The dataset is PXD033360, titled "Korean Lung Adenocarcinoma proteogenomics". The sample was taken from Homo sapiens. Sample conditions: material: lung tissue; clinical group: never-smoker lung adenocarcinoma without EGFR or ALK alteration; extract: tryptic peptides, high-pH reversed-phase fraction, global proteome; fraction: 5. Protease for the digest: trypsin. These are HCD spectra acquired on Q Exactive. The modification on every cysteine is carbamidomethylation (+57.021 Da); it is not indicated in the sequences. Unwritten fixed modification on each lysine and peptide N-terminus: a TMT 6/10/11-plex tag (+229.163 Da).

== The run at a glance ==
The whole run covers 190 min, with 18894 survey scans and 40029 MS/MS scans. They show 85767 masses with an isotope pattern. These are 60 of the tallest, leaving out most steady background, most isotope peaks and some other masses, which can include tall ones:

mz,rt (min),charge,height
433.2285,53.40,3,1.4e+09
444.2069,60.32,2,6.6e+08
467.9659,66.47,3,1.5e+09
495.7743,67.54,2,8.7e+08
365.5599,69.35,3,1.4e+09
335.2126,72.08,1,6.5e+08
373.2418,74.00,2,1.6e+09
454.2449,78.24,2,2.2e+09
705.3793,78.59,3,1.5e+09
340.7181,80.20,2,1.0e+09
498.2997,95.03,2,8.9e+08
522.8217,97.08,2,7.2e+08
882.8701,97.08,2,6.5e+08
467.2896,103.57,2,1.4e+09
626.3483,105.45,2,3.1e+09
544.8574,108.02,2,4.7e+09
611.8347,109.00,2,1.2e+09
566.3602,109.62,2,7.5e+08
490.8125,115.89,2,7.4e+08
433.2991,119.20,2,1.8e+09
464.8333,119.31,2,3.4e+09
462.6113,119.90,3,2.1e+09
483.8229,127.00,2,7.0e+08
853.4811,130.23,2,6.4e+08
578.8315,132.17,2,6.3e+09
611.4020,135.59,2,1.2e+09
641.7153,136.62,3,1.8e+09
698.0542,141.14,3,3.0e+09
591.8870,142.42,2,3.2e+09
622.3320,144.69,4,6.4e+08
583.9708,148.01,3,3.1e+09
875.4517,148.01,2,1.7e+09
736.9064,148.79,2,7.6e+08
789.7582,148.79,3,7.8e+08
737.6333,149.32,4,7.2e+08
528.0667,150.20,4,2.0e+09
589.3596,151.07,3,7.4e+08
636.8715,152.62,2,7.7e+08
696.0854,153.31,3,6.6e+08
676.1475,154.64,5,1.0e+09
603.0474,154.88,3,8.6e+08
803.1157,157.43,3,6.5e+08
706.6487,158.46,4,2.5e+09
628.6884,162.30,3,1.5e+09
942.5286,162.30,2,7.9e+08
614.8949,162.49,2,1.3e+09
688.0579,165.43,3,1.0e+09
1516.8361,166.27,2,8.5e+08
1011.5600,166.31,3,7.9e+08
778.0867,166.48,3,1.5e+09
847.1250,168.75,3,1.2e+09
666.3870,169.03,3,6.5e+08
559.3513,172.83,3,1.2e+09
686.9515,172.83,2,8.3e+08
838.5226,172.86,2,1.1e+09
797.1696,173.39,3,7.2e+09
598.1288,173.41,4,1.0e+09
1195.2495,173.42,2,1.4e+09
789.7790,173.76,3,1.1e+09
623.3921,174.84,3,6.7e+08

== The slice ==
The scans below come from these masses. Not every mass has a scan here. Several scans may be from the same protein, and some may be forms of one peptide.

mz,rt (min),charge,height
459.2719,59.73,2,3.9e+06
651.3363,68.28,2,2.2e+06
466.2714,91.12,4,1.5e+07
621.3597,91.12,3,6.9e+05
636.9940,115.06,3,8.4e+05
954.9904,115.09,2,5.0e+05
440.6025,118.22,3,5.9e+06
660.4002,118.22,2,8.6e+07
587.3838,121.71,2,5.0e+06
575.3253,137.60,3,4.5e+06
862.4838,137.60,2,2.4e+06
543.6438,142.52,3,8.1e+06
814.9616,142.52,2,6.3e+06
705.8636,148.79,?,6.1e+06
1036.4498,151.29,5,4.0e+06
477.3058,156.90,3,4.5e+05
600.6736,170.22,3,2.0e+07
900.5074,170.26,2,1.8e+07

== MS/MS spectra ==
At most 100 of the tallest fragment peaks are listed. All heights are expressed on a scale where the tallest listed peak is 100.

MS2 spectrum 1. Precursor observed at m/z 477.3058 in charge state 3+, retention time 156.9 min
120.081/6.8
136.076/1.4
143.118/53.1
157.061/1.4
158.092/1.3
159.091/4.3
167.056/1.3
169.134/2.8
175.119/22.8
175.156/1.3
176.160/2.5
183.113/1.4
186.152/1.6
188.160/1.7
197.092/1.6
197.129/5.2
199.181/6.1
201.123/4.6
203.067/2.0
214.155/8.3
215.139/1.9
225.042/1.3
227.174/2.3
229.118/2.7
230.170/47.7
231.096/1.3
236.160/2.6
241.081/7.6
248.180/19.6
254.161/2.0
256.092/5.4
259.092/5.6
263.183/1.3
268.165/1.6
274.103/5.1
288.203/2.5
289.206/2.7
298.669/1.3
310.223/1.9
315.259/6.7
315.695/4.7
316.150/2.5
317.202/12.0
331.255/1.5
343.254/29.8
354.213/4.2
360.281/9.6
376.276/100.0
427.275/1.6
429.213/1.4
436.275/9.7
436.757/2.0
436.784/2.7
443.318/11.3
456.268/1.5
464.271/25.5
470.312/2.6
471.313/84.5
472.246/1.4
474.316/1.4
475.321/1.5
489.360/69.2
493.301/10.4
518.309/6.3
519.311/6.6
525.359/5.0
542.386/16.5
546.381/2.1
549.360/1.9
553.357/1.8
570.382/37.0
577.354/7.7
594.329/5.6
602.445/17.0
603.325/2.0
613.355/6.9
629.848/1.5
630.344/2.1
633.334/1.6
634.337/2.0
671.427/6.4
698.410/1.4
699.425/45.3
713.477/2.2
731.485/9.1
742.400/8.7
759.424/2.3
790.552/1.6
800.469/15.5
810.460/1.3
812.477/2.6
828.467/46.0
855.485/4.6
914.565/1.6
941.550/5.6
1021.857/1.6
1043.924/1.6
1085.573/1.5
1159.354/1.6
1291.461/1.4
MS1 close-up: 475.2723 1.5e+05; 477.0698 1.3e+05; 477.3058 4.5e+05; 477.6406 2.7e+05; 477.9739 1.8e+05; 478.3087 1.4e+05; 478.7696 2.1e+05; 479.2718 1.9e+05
Hits:
- LQVEELLK: 80%
- LQVEEILK: 20%
The I/L forms fit the peaks equally well.
Assignments, taking the likeliest candidate:
199.181,internal-LL-CO
201.123,internal-VE-CO
227.174,internal-LL
229.118,internal-VE
230.170,whole tag
231.096,internal-EE-CO
241.081,internal-EE-H2O
259.092,internal-EE
315.259,a1
343.254,b1
376.276,y1
443.318,a2
471.313,b2
489.360,y2
542.386,a3
553.357,b3-NH3
570.382,b3
602.445,y3
671.427,a4
699.425,b4
713.477,y4-H2O
731.485,y4
800.469,a5
810.460,b5-H2O
828.467,b5
941.550,b6

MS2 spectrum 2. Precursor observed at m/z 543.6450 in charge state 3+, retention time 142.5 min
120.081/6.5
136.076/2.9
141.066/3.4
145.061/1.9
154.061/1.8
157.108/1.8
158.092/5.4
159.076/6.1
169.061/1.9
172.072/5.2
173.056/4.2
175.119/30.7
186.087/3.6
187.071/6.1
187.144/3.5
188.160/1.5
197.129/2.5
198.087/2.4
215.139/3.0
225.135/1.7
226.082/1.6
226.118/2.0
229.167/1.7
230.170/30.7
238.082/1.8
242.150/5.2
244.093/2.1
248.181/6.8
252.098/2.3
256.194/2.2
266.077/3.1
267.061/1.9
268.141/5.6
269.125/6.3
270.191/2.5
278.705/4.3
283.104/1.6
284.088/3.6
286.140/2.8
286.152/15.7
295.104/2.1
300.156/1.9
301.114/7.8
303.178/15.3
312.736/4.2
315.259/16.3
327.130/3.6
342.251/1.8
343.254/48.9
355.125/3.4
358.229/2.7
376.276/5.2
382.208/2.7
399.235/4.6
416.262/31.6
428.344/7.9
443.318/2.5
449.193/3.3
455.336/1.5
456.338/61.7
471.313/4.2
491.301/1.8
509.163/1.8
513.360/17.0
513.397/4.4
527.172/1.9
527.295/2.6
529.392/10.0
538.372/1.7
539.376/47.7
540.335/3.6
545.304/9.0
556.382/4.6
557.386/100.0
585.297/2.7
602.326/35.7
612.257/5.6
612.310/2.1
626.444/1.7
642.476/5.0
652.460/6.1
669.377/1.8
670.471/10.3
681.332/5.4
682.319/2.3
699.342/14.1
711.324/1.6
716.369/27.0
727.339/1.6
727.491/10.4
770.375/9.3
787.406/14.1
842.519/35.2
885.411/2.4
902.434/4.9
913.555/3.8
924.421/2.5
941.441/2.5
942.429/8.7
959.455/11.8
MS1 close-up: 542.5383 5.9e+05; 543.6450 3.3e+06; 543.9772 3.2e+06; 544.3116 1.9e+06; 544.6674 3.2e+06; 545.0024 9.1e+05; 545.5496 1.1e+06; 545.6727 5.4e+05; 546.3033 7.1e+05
Hits:
- LLTIGDANGEIQR: 99%
Assignments:
145.061,internal-GD-CO
157.108,y1-H2O
158.092,y1-NH3
159.076,internal-DA-CO
172.072,internal-NG
173.056,internal-GD
175.119,y1
186.087,internal-AN
187.071,internal-DA
187.144,internal-LT-CO
197.129,internal-LT-H2O
215.139,internal-LT
230.170,whole tag
242.150,internal-IQ
244.093,internal-GDA
286.140,internal-IGD
286.152,y2-NH3
300.156,internal-GEI
301.114,internal-DAN
303.178,y2
315.259,a1
343.254,b1
399.235,y3-NH3
416.262,y3
428.344,a2
456.338,b2
527.295,y4-H2O
529.392,a3
539.376,b3-H2O
545.304,y4
557.386,b3
585.297,y5-NH3
602.326,y5
642.476,a4
652.460,b4-H2O
670.471,b4
699.342,y6-NH3
716.369,y6
727.491,b5
770.375,y7-NH3
787.406,y7
842.519,b6
885.411,y8-NH3
902.434,y8
913.555,b7
941.441,y9-H2O
942.429,y9-NH3
959.455,y9

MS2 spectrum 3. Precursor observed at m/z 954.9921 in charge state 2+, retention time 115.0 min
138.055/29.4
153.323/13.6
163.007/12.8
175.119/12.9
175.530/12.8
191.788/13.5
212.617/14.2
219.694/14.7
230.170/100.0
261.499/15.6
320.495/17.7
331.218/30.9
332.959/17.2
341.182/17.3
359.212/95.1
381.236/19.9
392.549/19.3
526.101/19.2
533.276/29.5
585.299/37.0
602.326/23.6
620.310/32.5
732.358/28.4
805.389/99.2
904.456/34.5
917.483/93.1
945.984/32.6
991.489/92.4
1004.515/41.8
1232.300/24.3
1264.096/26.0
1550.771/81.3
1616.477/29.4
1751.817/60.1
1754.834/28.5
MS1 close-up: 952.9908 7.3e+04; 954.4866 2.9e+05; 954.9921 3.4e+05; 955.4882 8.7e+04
Hits:
- ESSSANVSPFAPGVSSR via the M+1 peak: 99%
Assignments:
175.119,y1
230.170,whole tag
331.218,a1
341.182,internal-PGVS
359.212,b1
533.276,b3
585.299,y6-NH3
602.326,y6
620.310,b4
805.389,b6
904.456,b7
917.483,y9
991.489,b8
1004.515,y10

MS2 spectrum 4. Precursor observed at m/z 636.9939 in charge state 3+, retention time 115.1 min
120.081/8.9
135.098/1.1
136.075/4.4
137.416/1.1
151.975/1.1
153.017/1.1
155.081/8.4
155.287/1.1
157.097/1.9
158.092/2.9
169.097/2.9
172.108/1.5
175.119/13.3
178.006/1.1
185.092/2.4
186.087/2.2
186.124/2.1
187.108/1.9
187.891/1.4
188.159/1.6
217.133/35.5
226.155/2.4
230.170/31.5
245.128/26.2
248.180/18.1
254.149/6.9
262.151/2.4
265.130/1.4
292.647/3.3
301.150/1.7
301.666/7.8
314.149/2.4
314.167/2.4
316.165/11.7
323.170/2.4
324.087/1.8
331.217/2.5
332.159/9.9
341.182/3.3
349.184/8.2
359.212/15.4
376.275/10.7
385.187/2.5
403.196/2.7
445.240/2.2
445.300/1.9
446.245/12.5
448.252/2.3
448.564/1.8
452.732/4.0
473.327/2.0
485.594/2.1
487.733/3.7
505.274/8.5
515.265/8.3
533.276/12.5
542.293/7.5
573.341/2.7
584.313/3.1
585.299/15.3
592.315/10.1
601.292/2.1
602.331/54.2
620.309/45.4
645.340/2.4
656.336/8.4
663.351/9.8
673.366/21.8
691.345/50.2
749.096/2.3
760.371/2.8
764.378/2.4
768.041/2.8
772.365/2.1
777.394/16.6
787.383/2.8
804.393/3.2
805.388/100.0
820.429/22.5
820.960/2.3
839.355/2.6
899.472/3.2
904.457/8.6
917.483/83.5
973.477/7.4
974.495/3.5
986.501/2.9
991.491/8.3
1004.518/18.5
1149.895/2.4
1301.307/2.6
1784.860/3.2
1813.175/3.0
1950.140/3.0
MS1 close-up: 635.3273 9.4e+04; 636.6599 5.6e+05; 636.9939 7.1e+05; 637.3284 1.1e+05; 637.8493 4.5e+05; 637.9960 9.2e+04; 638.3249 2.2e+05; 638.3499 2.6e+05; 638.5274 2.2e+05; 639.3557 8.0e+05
Hits:
- ESSSANVSPFAPGVSSR via the M+1 peak: 99%
Assignments:
120.081,immonium F
155.081,internal-PG
157.097,internal-GV
158.092,y1-NH3
169.097,internal-AP
175.119,y1
185.092,internal-SP
186.087,internal-AN
187.108,internal-VS
217.133,internal-PF-CO
230.170,whole tag
245.128,internal-PF
254.149,internal-PGV
262.151,y2
301.150,internal-NVS
301.666,y6 2+
316.165,internal-PFA
331.217,a1
332.159,y3-NH3
341.182,internal-PGVS
349.184,y3
359.212,b1
403.196,internal-SPFA
446.245,b2
448.252,y4
505.274,y5
515.265,b3-H2O
533.276,b3
584.313,y6-H2O
585.299,y6-NH3
592.315,a4
602.331,y6
620.309,b4
656.336,y7-NH3
663.351,a5
673.366,y7
691.345,b5
777.394,a6
787.383,b6-H2O
805.388,b6
820.429,y8
899.472,y9-H2O
904.457,b7
917.483,y9
973.477,b8-H2O
986.501,y10-H2O
991.491,b8
1004.518,y10

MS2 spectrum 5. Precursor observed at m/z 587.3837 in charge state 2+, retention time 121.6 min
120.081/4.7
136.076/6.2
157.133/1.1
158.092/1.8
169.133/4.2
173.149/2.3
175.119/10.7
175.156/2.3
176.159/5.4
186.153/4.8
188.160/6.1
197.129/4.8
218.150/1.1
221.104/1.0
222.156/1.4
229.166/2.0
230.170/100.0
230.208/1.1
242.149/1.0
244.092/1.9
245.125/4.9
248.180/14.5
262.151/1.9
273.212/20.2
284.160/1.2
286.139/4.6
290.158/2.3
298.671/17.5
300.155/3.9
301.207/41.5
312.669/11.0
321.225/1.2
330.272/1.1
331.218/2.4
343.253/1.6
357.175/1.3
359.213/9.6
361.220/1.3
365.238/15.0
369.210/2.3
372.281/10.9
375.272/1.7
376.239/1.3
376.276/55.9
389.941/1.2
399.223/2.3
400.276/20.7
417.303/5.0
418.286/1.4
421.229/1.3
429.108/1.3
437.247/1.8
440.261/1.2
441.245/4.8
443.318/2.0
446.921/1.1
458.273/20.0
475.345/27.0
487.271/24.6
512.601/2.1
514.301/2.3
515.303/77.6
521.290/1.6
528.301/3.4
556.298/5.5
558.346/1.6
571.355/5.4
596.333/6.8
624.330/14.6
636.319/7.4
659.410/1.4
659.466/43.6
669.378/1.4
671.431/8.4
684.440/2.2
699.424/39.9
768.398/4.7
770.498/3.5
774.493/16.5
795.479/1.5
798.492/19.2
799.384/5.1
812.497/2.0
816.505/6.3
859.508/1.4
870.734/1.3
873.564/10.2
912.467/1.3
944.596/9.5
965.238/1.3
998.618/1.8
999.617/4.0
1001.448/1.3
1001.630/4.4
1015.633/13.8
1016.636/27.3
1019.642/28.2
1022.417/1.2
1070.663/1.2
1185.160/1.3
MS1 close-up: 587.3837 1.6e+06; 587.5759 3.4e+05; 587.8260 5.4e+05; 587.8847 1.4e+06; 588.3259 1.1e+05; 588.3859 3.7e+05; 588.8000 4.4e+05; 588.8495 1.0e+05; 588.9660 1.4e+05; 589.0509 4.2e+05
Hits:
- AVDALVK: 80%
Assignments:
230.170,whole tag
273.212,a1
286.139,internal-VDA
300.155,internal-DAL
301.207,b1
372.281,a2
376.276,y1
399.223,internal-VDAL
400.276,b2
475.345,y2
515.303,b3
659.466,y4
671.431,a5
699.424,b5
770.498,a6
774.493,y5
798.492,b6
873.564,y6

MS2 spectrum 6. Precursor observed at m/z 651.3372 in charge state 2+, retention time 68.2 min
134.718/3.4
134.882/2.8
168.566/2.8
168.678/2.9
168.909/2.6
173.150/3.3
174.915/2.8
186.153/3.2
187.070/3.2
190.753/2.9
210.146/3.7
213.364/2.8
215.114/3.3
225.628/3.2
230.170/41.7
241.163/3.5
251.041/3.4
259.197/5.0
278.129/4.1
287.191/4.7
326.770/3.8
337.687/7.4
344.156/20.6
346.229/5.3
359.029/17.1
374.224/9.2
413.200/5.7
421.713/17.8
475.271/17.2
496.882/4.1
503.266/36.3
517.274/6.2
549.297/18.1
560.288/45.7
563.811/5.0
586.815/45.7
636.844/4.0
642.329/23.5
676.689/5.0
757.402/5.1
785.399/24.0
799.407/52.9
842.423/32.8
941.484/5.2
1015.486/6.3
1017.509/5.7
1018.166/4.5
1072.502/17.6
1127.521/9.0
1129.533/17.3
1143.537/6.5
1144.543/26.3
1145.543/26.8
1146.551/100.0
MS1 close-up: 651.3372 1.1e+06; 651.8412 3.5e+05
Hits: no reliable match

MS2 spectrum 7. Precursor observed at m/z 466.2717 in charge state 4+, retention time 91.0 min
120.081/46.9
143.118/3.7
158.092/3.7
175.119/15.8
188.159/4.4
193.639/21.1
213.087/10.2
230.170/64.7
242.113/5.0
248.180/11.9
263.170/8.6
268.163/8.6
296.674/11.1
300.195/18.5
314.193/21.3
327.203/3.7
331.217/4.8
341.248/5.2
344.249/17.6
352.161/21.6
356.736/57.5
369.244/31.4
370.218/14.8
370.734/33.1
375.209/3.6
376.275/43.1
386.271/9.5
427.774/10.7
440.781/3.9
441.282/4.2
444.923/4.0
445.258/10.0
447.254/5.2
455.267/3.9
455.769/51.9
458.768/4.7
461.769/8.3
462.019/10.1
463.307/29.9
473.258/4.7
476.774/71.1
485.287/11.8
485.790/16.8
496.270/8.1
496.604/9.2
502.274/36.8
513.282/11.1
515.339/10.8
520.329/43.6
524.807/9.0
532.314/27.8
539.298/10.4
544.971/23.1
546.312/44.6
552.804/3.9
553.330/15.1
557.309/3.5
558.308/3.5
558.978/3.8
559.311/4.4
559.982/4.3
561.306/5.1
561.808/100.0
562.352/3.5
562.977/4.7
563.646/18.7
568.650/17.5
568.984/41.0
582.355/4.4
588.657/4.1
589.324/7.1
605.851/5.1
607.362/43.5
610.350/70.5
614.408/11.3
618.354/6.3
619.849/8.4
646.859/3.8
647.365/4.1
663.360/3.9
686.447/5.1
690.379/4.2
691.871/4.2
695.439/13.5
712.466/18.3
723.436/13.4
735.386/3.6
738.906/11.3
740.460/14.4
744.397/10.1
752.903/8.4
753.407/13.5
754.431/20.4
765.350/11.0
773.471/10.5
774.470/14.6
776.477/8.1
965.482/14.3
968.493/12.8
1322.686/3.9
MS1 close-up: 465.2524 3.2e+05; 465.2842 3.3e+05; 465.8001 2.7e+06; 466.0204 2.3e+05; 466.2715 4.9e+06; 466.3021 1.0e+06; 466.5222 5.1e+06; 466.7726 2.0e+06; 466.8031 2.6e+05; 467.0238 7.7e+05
Hits:
- RPSGIPDRFSGSK: 99%
Assignments:
120.081,immonium F
193.639,b1 2+
213.087,internal-PD
230.170,whole tag
242.113,internal-PSG
268.163,internal-GIP
314.193,b4 2+
370.218,b8 3+
370.734,b5 2+
376.275,y1
386.271,b1
447.254,y6-NH3 2+
455.769,y6 2+
461.769,parent-H2O 4+
462.019,parent-NH3 4+
463.307,y2
476.774,b7 2+
496.270,b12 3+
496.604,b12 3+ isotope
513.282,y7 2+
520.329,y3
546.312,b8-NH3 2+
552.804,y8-H2O 2+
553.330,b3-NH3
561.808,y8 2+
607.362,y4
610.350,b4-NH3
618.354,y9 2+
619.849,b9-NH3 2+
646.859,y10 2+
647.365,y10 2+ isotope
663.360,b10-NH3 2+
690.379,y11 2+
691.871,b11-NH3 2+
712.466,a5
723.436,b5-NH3
735.386,b12-NH3 2+
738.906,y12 2+
740.460,b5
754.431,y5

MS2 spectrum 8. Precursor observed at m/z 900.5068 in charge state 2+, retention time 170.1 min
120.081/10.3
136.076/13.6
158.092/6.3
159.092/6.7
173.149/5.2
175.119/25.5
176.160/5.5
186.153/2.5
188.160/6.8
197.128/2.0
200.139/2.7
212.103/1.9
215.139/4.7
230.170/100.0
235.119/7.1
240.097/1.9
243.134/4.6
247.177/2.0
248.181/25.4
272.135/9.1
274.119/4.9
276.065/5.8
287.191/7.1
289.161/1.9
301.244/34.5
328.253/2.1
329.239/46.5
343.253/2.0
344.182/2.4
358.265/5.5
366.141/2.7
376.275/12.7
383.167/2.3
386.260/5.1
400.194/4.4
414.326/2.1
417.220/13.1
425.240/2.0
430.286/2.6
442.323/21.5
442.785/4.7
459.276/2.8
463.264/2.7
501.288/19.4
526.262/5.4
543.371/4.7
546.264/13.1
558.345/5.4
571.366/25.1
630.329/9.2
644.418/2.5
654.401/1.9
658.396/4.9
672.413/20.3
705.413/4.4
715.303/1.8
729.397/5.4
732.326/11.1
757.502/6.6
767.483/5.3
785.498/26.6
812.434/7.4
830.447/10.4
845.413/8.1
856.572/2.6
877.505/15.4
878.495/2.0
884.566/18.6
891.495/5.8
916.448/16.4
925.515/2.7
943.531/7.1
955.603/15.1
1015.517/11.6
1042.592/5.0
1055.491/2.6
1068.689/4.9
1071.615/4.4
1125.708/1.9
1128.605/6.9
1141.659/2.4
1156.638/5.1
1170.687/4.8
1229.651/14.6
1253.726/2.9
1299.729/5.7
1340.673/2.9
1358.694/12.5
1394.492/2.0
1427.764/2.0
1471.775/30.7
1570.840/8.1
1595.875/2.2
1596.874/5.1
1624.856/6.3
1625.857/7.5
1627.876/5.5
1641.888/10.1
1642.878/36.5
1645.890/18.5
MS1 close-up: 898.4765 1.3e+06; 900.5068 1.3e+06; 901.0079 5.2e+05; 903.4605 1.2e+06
Hits:
- VLETLVALGEEQNR: 99%
Assignments:
158.092,y1-NH3
175.119,y1
197.128,internal-TL-H2O
215.139,internal-TL
230.170,whole tag
243.134,internal-LE
272.135,y2-NH3
289.161,y2
301.244,a1
329.239,b1
344.182,internal-LET
400.194,y3-NH3
414.326,a2
417.220,y3
442.323,b2
543.371,a3
546.264,y4
571.366,b3
644.418,a4
654.401,b4-H2O
672.413,b4
715.303,y6-NH3
732.326,y6
757.502,a5
767.483,b5-H2O
785.498,b5
845.413,y7
856.572,a6
884.566,b6
891.495,parent-H2O 2+
916.448,y8
955.603,b7
1015.517,y9
1068.689,b8
1125.708,b9
1128.605,y10
1229.651,y11
1340.673,y12-H2O
1358.694,y12
1471.775,y13

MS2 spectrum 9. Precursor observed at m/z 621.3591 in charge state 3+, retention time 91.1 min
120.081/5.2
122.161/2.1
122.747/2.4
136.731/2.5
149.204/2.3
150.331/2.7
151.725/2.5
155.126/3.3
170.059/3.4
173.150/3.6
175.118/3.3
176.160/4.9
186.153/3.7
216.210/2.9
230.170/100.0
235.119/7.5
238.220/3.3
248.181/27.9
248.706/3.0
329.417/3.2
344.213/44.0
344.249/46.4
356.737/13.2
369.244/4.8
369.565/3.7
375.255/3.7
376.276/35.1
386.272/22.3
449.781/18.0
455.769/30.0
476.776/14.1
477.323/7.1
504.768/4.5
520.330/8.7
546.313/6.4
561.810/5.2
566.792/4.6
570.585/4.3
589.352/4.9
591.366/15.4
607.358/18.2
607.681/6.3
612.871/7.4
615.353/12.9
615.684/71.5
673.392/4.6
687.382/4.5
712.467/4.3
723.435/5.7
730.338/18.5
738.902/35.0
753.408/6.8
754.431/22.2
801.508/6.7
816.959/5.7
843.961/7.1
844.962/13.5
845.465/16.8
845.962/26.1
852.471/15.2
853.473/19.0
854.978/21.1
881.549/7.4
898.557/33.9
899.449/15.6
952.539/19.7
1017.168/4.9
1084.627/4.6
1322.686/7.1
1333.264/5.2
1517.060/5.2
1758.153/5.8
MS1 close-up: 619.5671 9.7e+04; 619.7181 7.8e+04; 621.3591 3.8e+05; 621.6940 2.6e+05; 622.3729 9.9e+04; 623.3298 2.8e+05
The same neutral mass as scan 7, at another charge and at about the same time. The peaks in common include scan 7's b7 2+, y1, y3, y4, y5, y6 2+, y8 2+ and y12 2+.
Hits:
- RPSGIPDRFSGSK: 99%
Assignments:
120.081,immonium F
230.170,whole tag
376.276,y1
386.272,b1
455.769,y6 2+
476.776,b7 2+
504.768,y7-NH3 2+
520.330,y3
546.313,b8-NH3 2+
561.810,y8 2+
589.352,y4-H2O
607.358,y4
615.353,parent-H2O 3+
615.684,parent-NH3 3+
723.435,b5-NH3
738.902,y12 2+
754.431,y5
952.539,b7

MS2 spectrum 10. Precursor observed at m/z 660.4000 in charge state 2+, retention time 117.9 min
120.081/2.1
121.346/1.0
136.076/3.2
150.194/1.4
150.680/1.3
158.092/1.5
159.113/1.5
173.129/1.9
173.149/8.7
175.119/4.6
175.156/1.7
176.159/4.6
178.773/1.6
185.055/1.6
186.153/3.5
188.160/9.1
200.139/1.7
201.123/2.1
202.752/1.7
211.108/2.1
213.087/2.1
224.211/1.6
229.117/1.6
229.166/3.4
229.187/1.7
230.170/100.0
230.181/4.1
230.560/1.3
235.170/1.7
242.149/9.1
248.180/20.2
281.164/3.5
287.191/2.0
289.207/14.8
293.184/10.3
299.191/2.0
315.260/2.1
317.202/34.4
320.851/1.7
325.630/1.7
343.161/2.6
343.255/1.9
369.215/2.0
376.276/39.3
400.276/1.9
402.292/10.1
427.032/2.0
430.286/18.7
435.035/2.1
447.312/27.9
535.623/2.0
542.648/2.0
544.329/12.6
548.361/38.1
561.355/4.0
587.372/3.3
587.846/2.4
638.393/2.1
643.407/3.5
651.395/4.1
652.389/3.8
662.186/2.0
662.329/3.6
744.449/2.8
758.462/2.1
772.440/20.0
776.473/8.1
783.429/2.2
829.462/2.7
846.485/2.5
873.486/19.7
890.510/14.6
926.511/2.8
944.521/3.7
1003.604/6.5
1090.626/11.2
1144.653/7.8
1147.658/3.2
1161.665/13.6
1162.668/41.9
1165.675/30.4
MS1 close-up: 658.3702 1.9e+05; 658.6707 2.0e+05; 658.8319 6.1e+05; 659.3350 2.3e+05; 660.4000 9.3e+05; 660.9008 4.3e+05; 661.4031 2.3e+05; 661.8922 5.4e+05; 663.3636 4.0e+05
Hits:
- SLNDITAK: 95%
Assignments:
201.123,internal-DI-CO
229.117,internal-DI
230.170,whole tag
289.207,a1
317.202,b1
343.161,internal-LND
376.276,y1
402.292,a2
430.286,b2
447.312,y2
544.329,b3
548.361,y3
651.395,parent-H2O 2+
744.449,a5
758.462,y5-H2O
772.440,b5
776.473,y5
873.486,b6
890.510,y6
926.511,b7-H2O
944.521,b7
1003.604,y7

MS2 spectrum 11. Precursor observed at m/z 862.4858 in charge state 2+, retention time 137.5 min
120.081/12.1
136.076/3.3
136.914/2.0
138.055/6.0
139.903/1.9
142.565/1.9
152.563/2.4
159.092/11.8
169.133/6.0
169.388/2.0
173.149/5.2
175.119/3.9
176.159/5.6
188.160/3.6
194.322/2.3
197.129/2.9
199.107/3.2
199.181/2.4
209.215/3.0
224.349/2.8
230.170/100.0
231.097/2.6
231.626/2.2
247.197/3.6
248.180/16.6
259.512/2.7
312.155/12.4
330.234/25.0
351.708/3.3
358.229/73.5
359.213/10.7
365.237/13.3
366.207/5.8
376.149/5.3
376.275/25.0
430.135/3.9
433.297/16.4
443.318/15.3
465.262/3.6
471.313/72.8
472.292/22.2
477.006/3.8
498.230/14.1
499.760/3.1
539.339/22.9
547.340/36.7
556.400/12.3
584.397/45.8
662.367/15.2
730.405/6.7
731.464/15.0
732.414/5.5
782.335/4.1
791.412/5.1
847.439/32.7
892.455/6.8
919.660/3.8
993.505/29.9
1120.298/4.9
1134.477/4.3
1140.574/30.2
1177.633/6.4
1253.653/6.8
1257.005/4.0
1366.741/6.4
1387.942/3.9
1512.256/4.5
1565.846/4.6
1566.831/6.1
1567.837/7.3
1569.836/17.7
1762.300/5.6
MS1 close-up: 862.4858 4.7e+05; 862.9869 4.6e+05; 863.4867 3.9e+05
Hits:
- QLIFTTEDNGK: 99%
Assignments:
120.081,immonium F
230.170,whole tag
231.097,internal-TE
330.234,a1
358.229,b1
376.275,y1
433.297,y2
443.318,a2
471.313,b2
547.340,y3
556.400,a3
584.397,b3
662.367,y4
731.464,b4
791.412,y5
892.455,y6
993.505,y7
1140.574,y8
1177.633,b8
1253.653,y9
1366.741,y10

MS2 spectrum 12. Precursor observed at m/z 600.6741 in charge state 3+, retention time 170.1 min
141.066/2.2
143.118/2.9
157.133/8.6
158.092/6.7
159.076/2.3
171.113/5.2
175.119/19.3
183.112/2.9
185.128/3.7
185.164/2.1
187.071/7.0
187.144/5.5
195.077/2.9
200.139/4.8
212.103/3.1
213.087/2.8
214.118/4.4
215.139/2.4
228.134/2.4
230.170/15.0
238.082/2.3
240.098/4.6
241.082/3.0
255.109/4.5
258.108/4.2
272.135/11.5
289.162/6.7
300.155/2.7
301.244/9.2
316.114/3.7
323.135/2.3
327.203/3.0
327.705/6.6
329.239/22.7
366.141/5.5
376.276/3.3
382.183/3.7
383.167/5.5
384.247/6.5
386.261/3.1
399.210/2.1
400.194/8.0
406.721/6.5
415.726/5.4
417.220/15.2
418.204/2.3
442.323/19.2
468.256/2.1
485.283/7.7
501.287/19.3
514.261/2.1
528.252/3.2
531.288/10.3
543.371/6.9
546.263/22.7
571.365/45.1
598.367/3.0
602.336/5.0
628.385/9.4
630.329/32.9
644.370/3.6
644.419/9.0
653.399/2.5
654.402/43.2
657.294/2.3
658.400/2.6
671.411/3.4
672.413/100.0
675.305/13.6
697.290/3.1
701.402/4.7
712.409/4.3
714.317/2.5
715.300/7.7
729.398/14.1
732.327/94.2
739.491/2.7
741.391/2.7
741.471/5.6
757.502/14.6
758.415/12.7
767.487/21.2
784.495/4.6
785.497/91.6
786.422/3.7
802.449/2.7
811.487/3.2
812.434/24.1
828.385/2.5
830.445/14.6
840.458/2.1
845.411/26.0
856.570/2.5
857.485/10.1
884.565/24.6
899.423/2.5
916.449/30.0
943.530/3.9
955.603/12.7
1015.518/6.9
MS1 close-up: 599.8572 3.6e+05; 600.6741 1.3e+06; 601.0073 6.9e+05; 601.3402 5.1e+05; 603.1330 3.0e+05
The same neutral mass as scan 8, in a different charge state and at about the same time. The peaks in common include scan 8's y1, y2, y3, y4, y6, y7, y8 and y9.
Hits:
- VLETLVALGEEQNR: 99%
Assignments:
143.118,internal-VA-CO
157.133,internal-AL-CO
158.092,y1-NH3
159.076,internal-GE-CO
171.113,internal-VA
175.119,y1
185.128,internal-AL
187.071,internal-GE
187.144,internal-TL-CO
215.139,internal-TL
230.170,whole tag
240.098,internal-EQ-H2O
258.108,internal-EQ
272.135,y2-NH3
289.162,y2
300.155,internal-LGE
301.244,a1
316.114,internal-GEE
329.239,b1
399.210,y3-H2O
400.194,y3-NH3
417.220,y3
442.323,b2
528.252,y4-H2O
543.371,a3
546.263,y4
571.365,b3
644.419,a4
654.402,b4-H2O
657.294,y5-H2O
672.413,b4
675.305,y5
714.317,y6-H2O
715.300,y6-NH3
732.327,y6
757.502,a5
767.487,b5-H2O
785.497,b5
828.385,y7-NH3
845.411,y7
856.570,a6
884.565,b6
899.423,y8-NH3
916.449,y8
955.603,b7
1015.518,y9

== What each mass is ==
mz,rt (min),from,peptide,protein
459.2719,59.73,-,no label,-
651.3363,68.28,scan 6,no label,-
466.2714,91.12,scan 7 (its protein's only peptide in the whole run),RPSGIPDRFSGSK,IGLV1-51 (rests on one peptide)
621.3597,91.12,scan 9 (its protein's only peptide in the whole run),RPSGIPDRFSGSK,IGLV1-51 (rests on one peptide)
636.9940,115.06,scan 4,ESSSANVSPFAPGVSSR via the M+1 peak,HEATR5B
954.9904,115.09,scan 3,ESSSANVSPFAPGVSSR via the M+1 peak,HEATR5B
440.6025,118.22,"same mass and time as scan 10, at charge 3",SLNDITAK,ATP5PO
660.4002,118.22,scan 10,SLNDITAK,ATP5PO
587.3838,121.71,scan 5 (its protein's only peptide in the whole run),AVDALVK (uncertain),"SMAD5 (or a close relative), if the peptide is right (rests on one peptide)"
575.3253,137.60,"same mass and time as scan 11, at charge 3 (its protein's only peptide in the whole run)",QLIFTTEDNGK,TSNAX (rests on one peptide)
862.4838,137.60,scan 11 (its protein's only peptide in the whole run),QLIFTTEDNGK,TSNAX (rests on one peptide)
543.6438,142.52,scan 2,LLTIGDANGEIQR,CARM1
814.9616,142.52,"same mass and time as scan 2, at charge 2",LLTIGDANGEIQR,CARM1
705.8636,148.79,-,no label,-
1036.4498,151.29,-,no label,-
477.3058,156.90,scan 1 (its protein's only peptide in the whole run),LQVEELLK (I or L uncertain),NOL6 (or a close relative) (rests on one peptide)
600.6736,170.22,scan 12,VLETLVALGEEQNR,HEATR5B
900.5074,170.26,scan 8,VLETLVALGEEQNR,HEATR5B

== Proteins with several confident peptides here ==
- Scans 3, 4, 8 and 12: 2 peptides of HEAT repeat-containing protein 5B (HEATR5B, Q9P2D3). These scans cover residues 1116-1132 and 1958-1971 of its 2071 residues.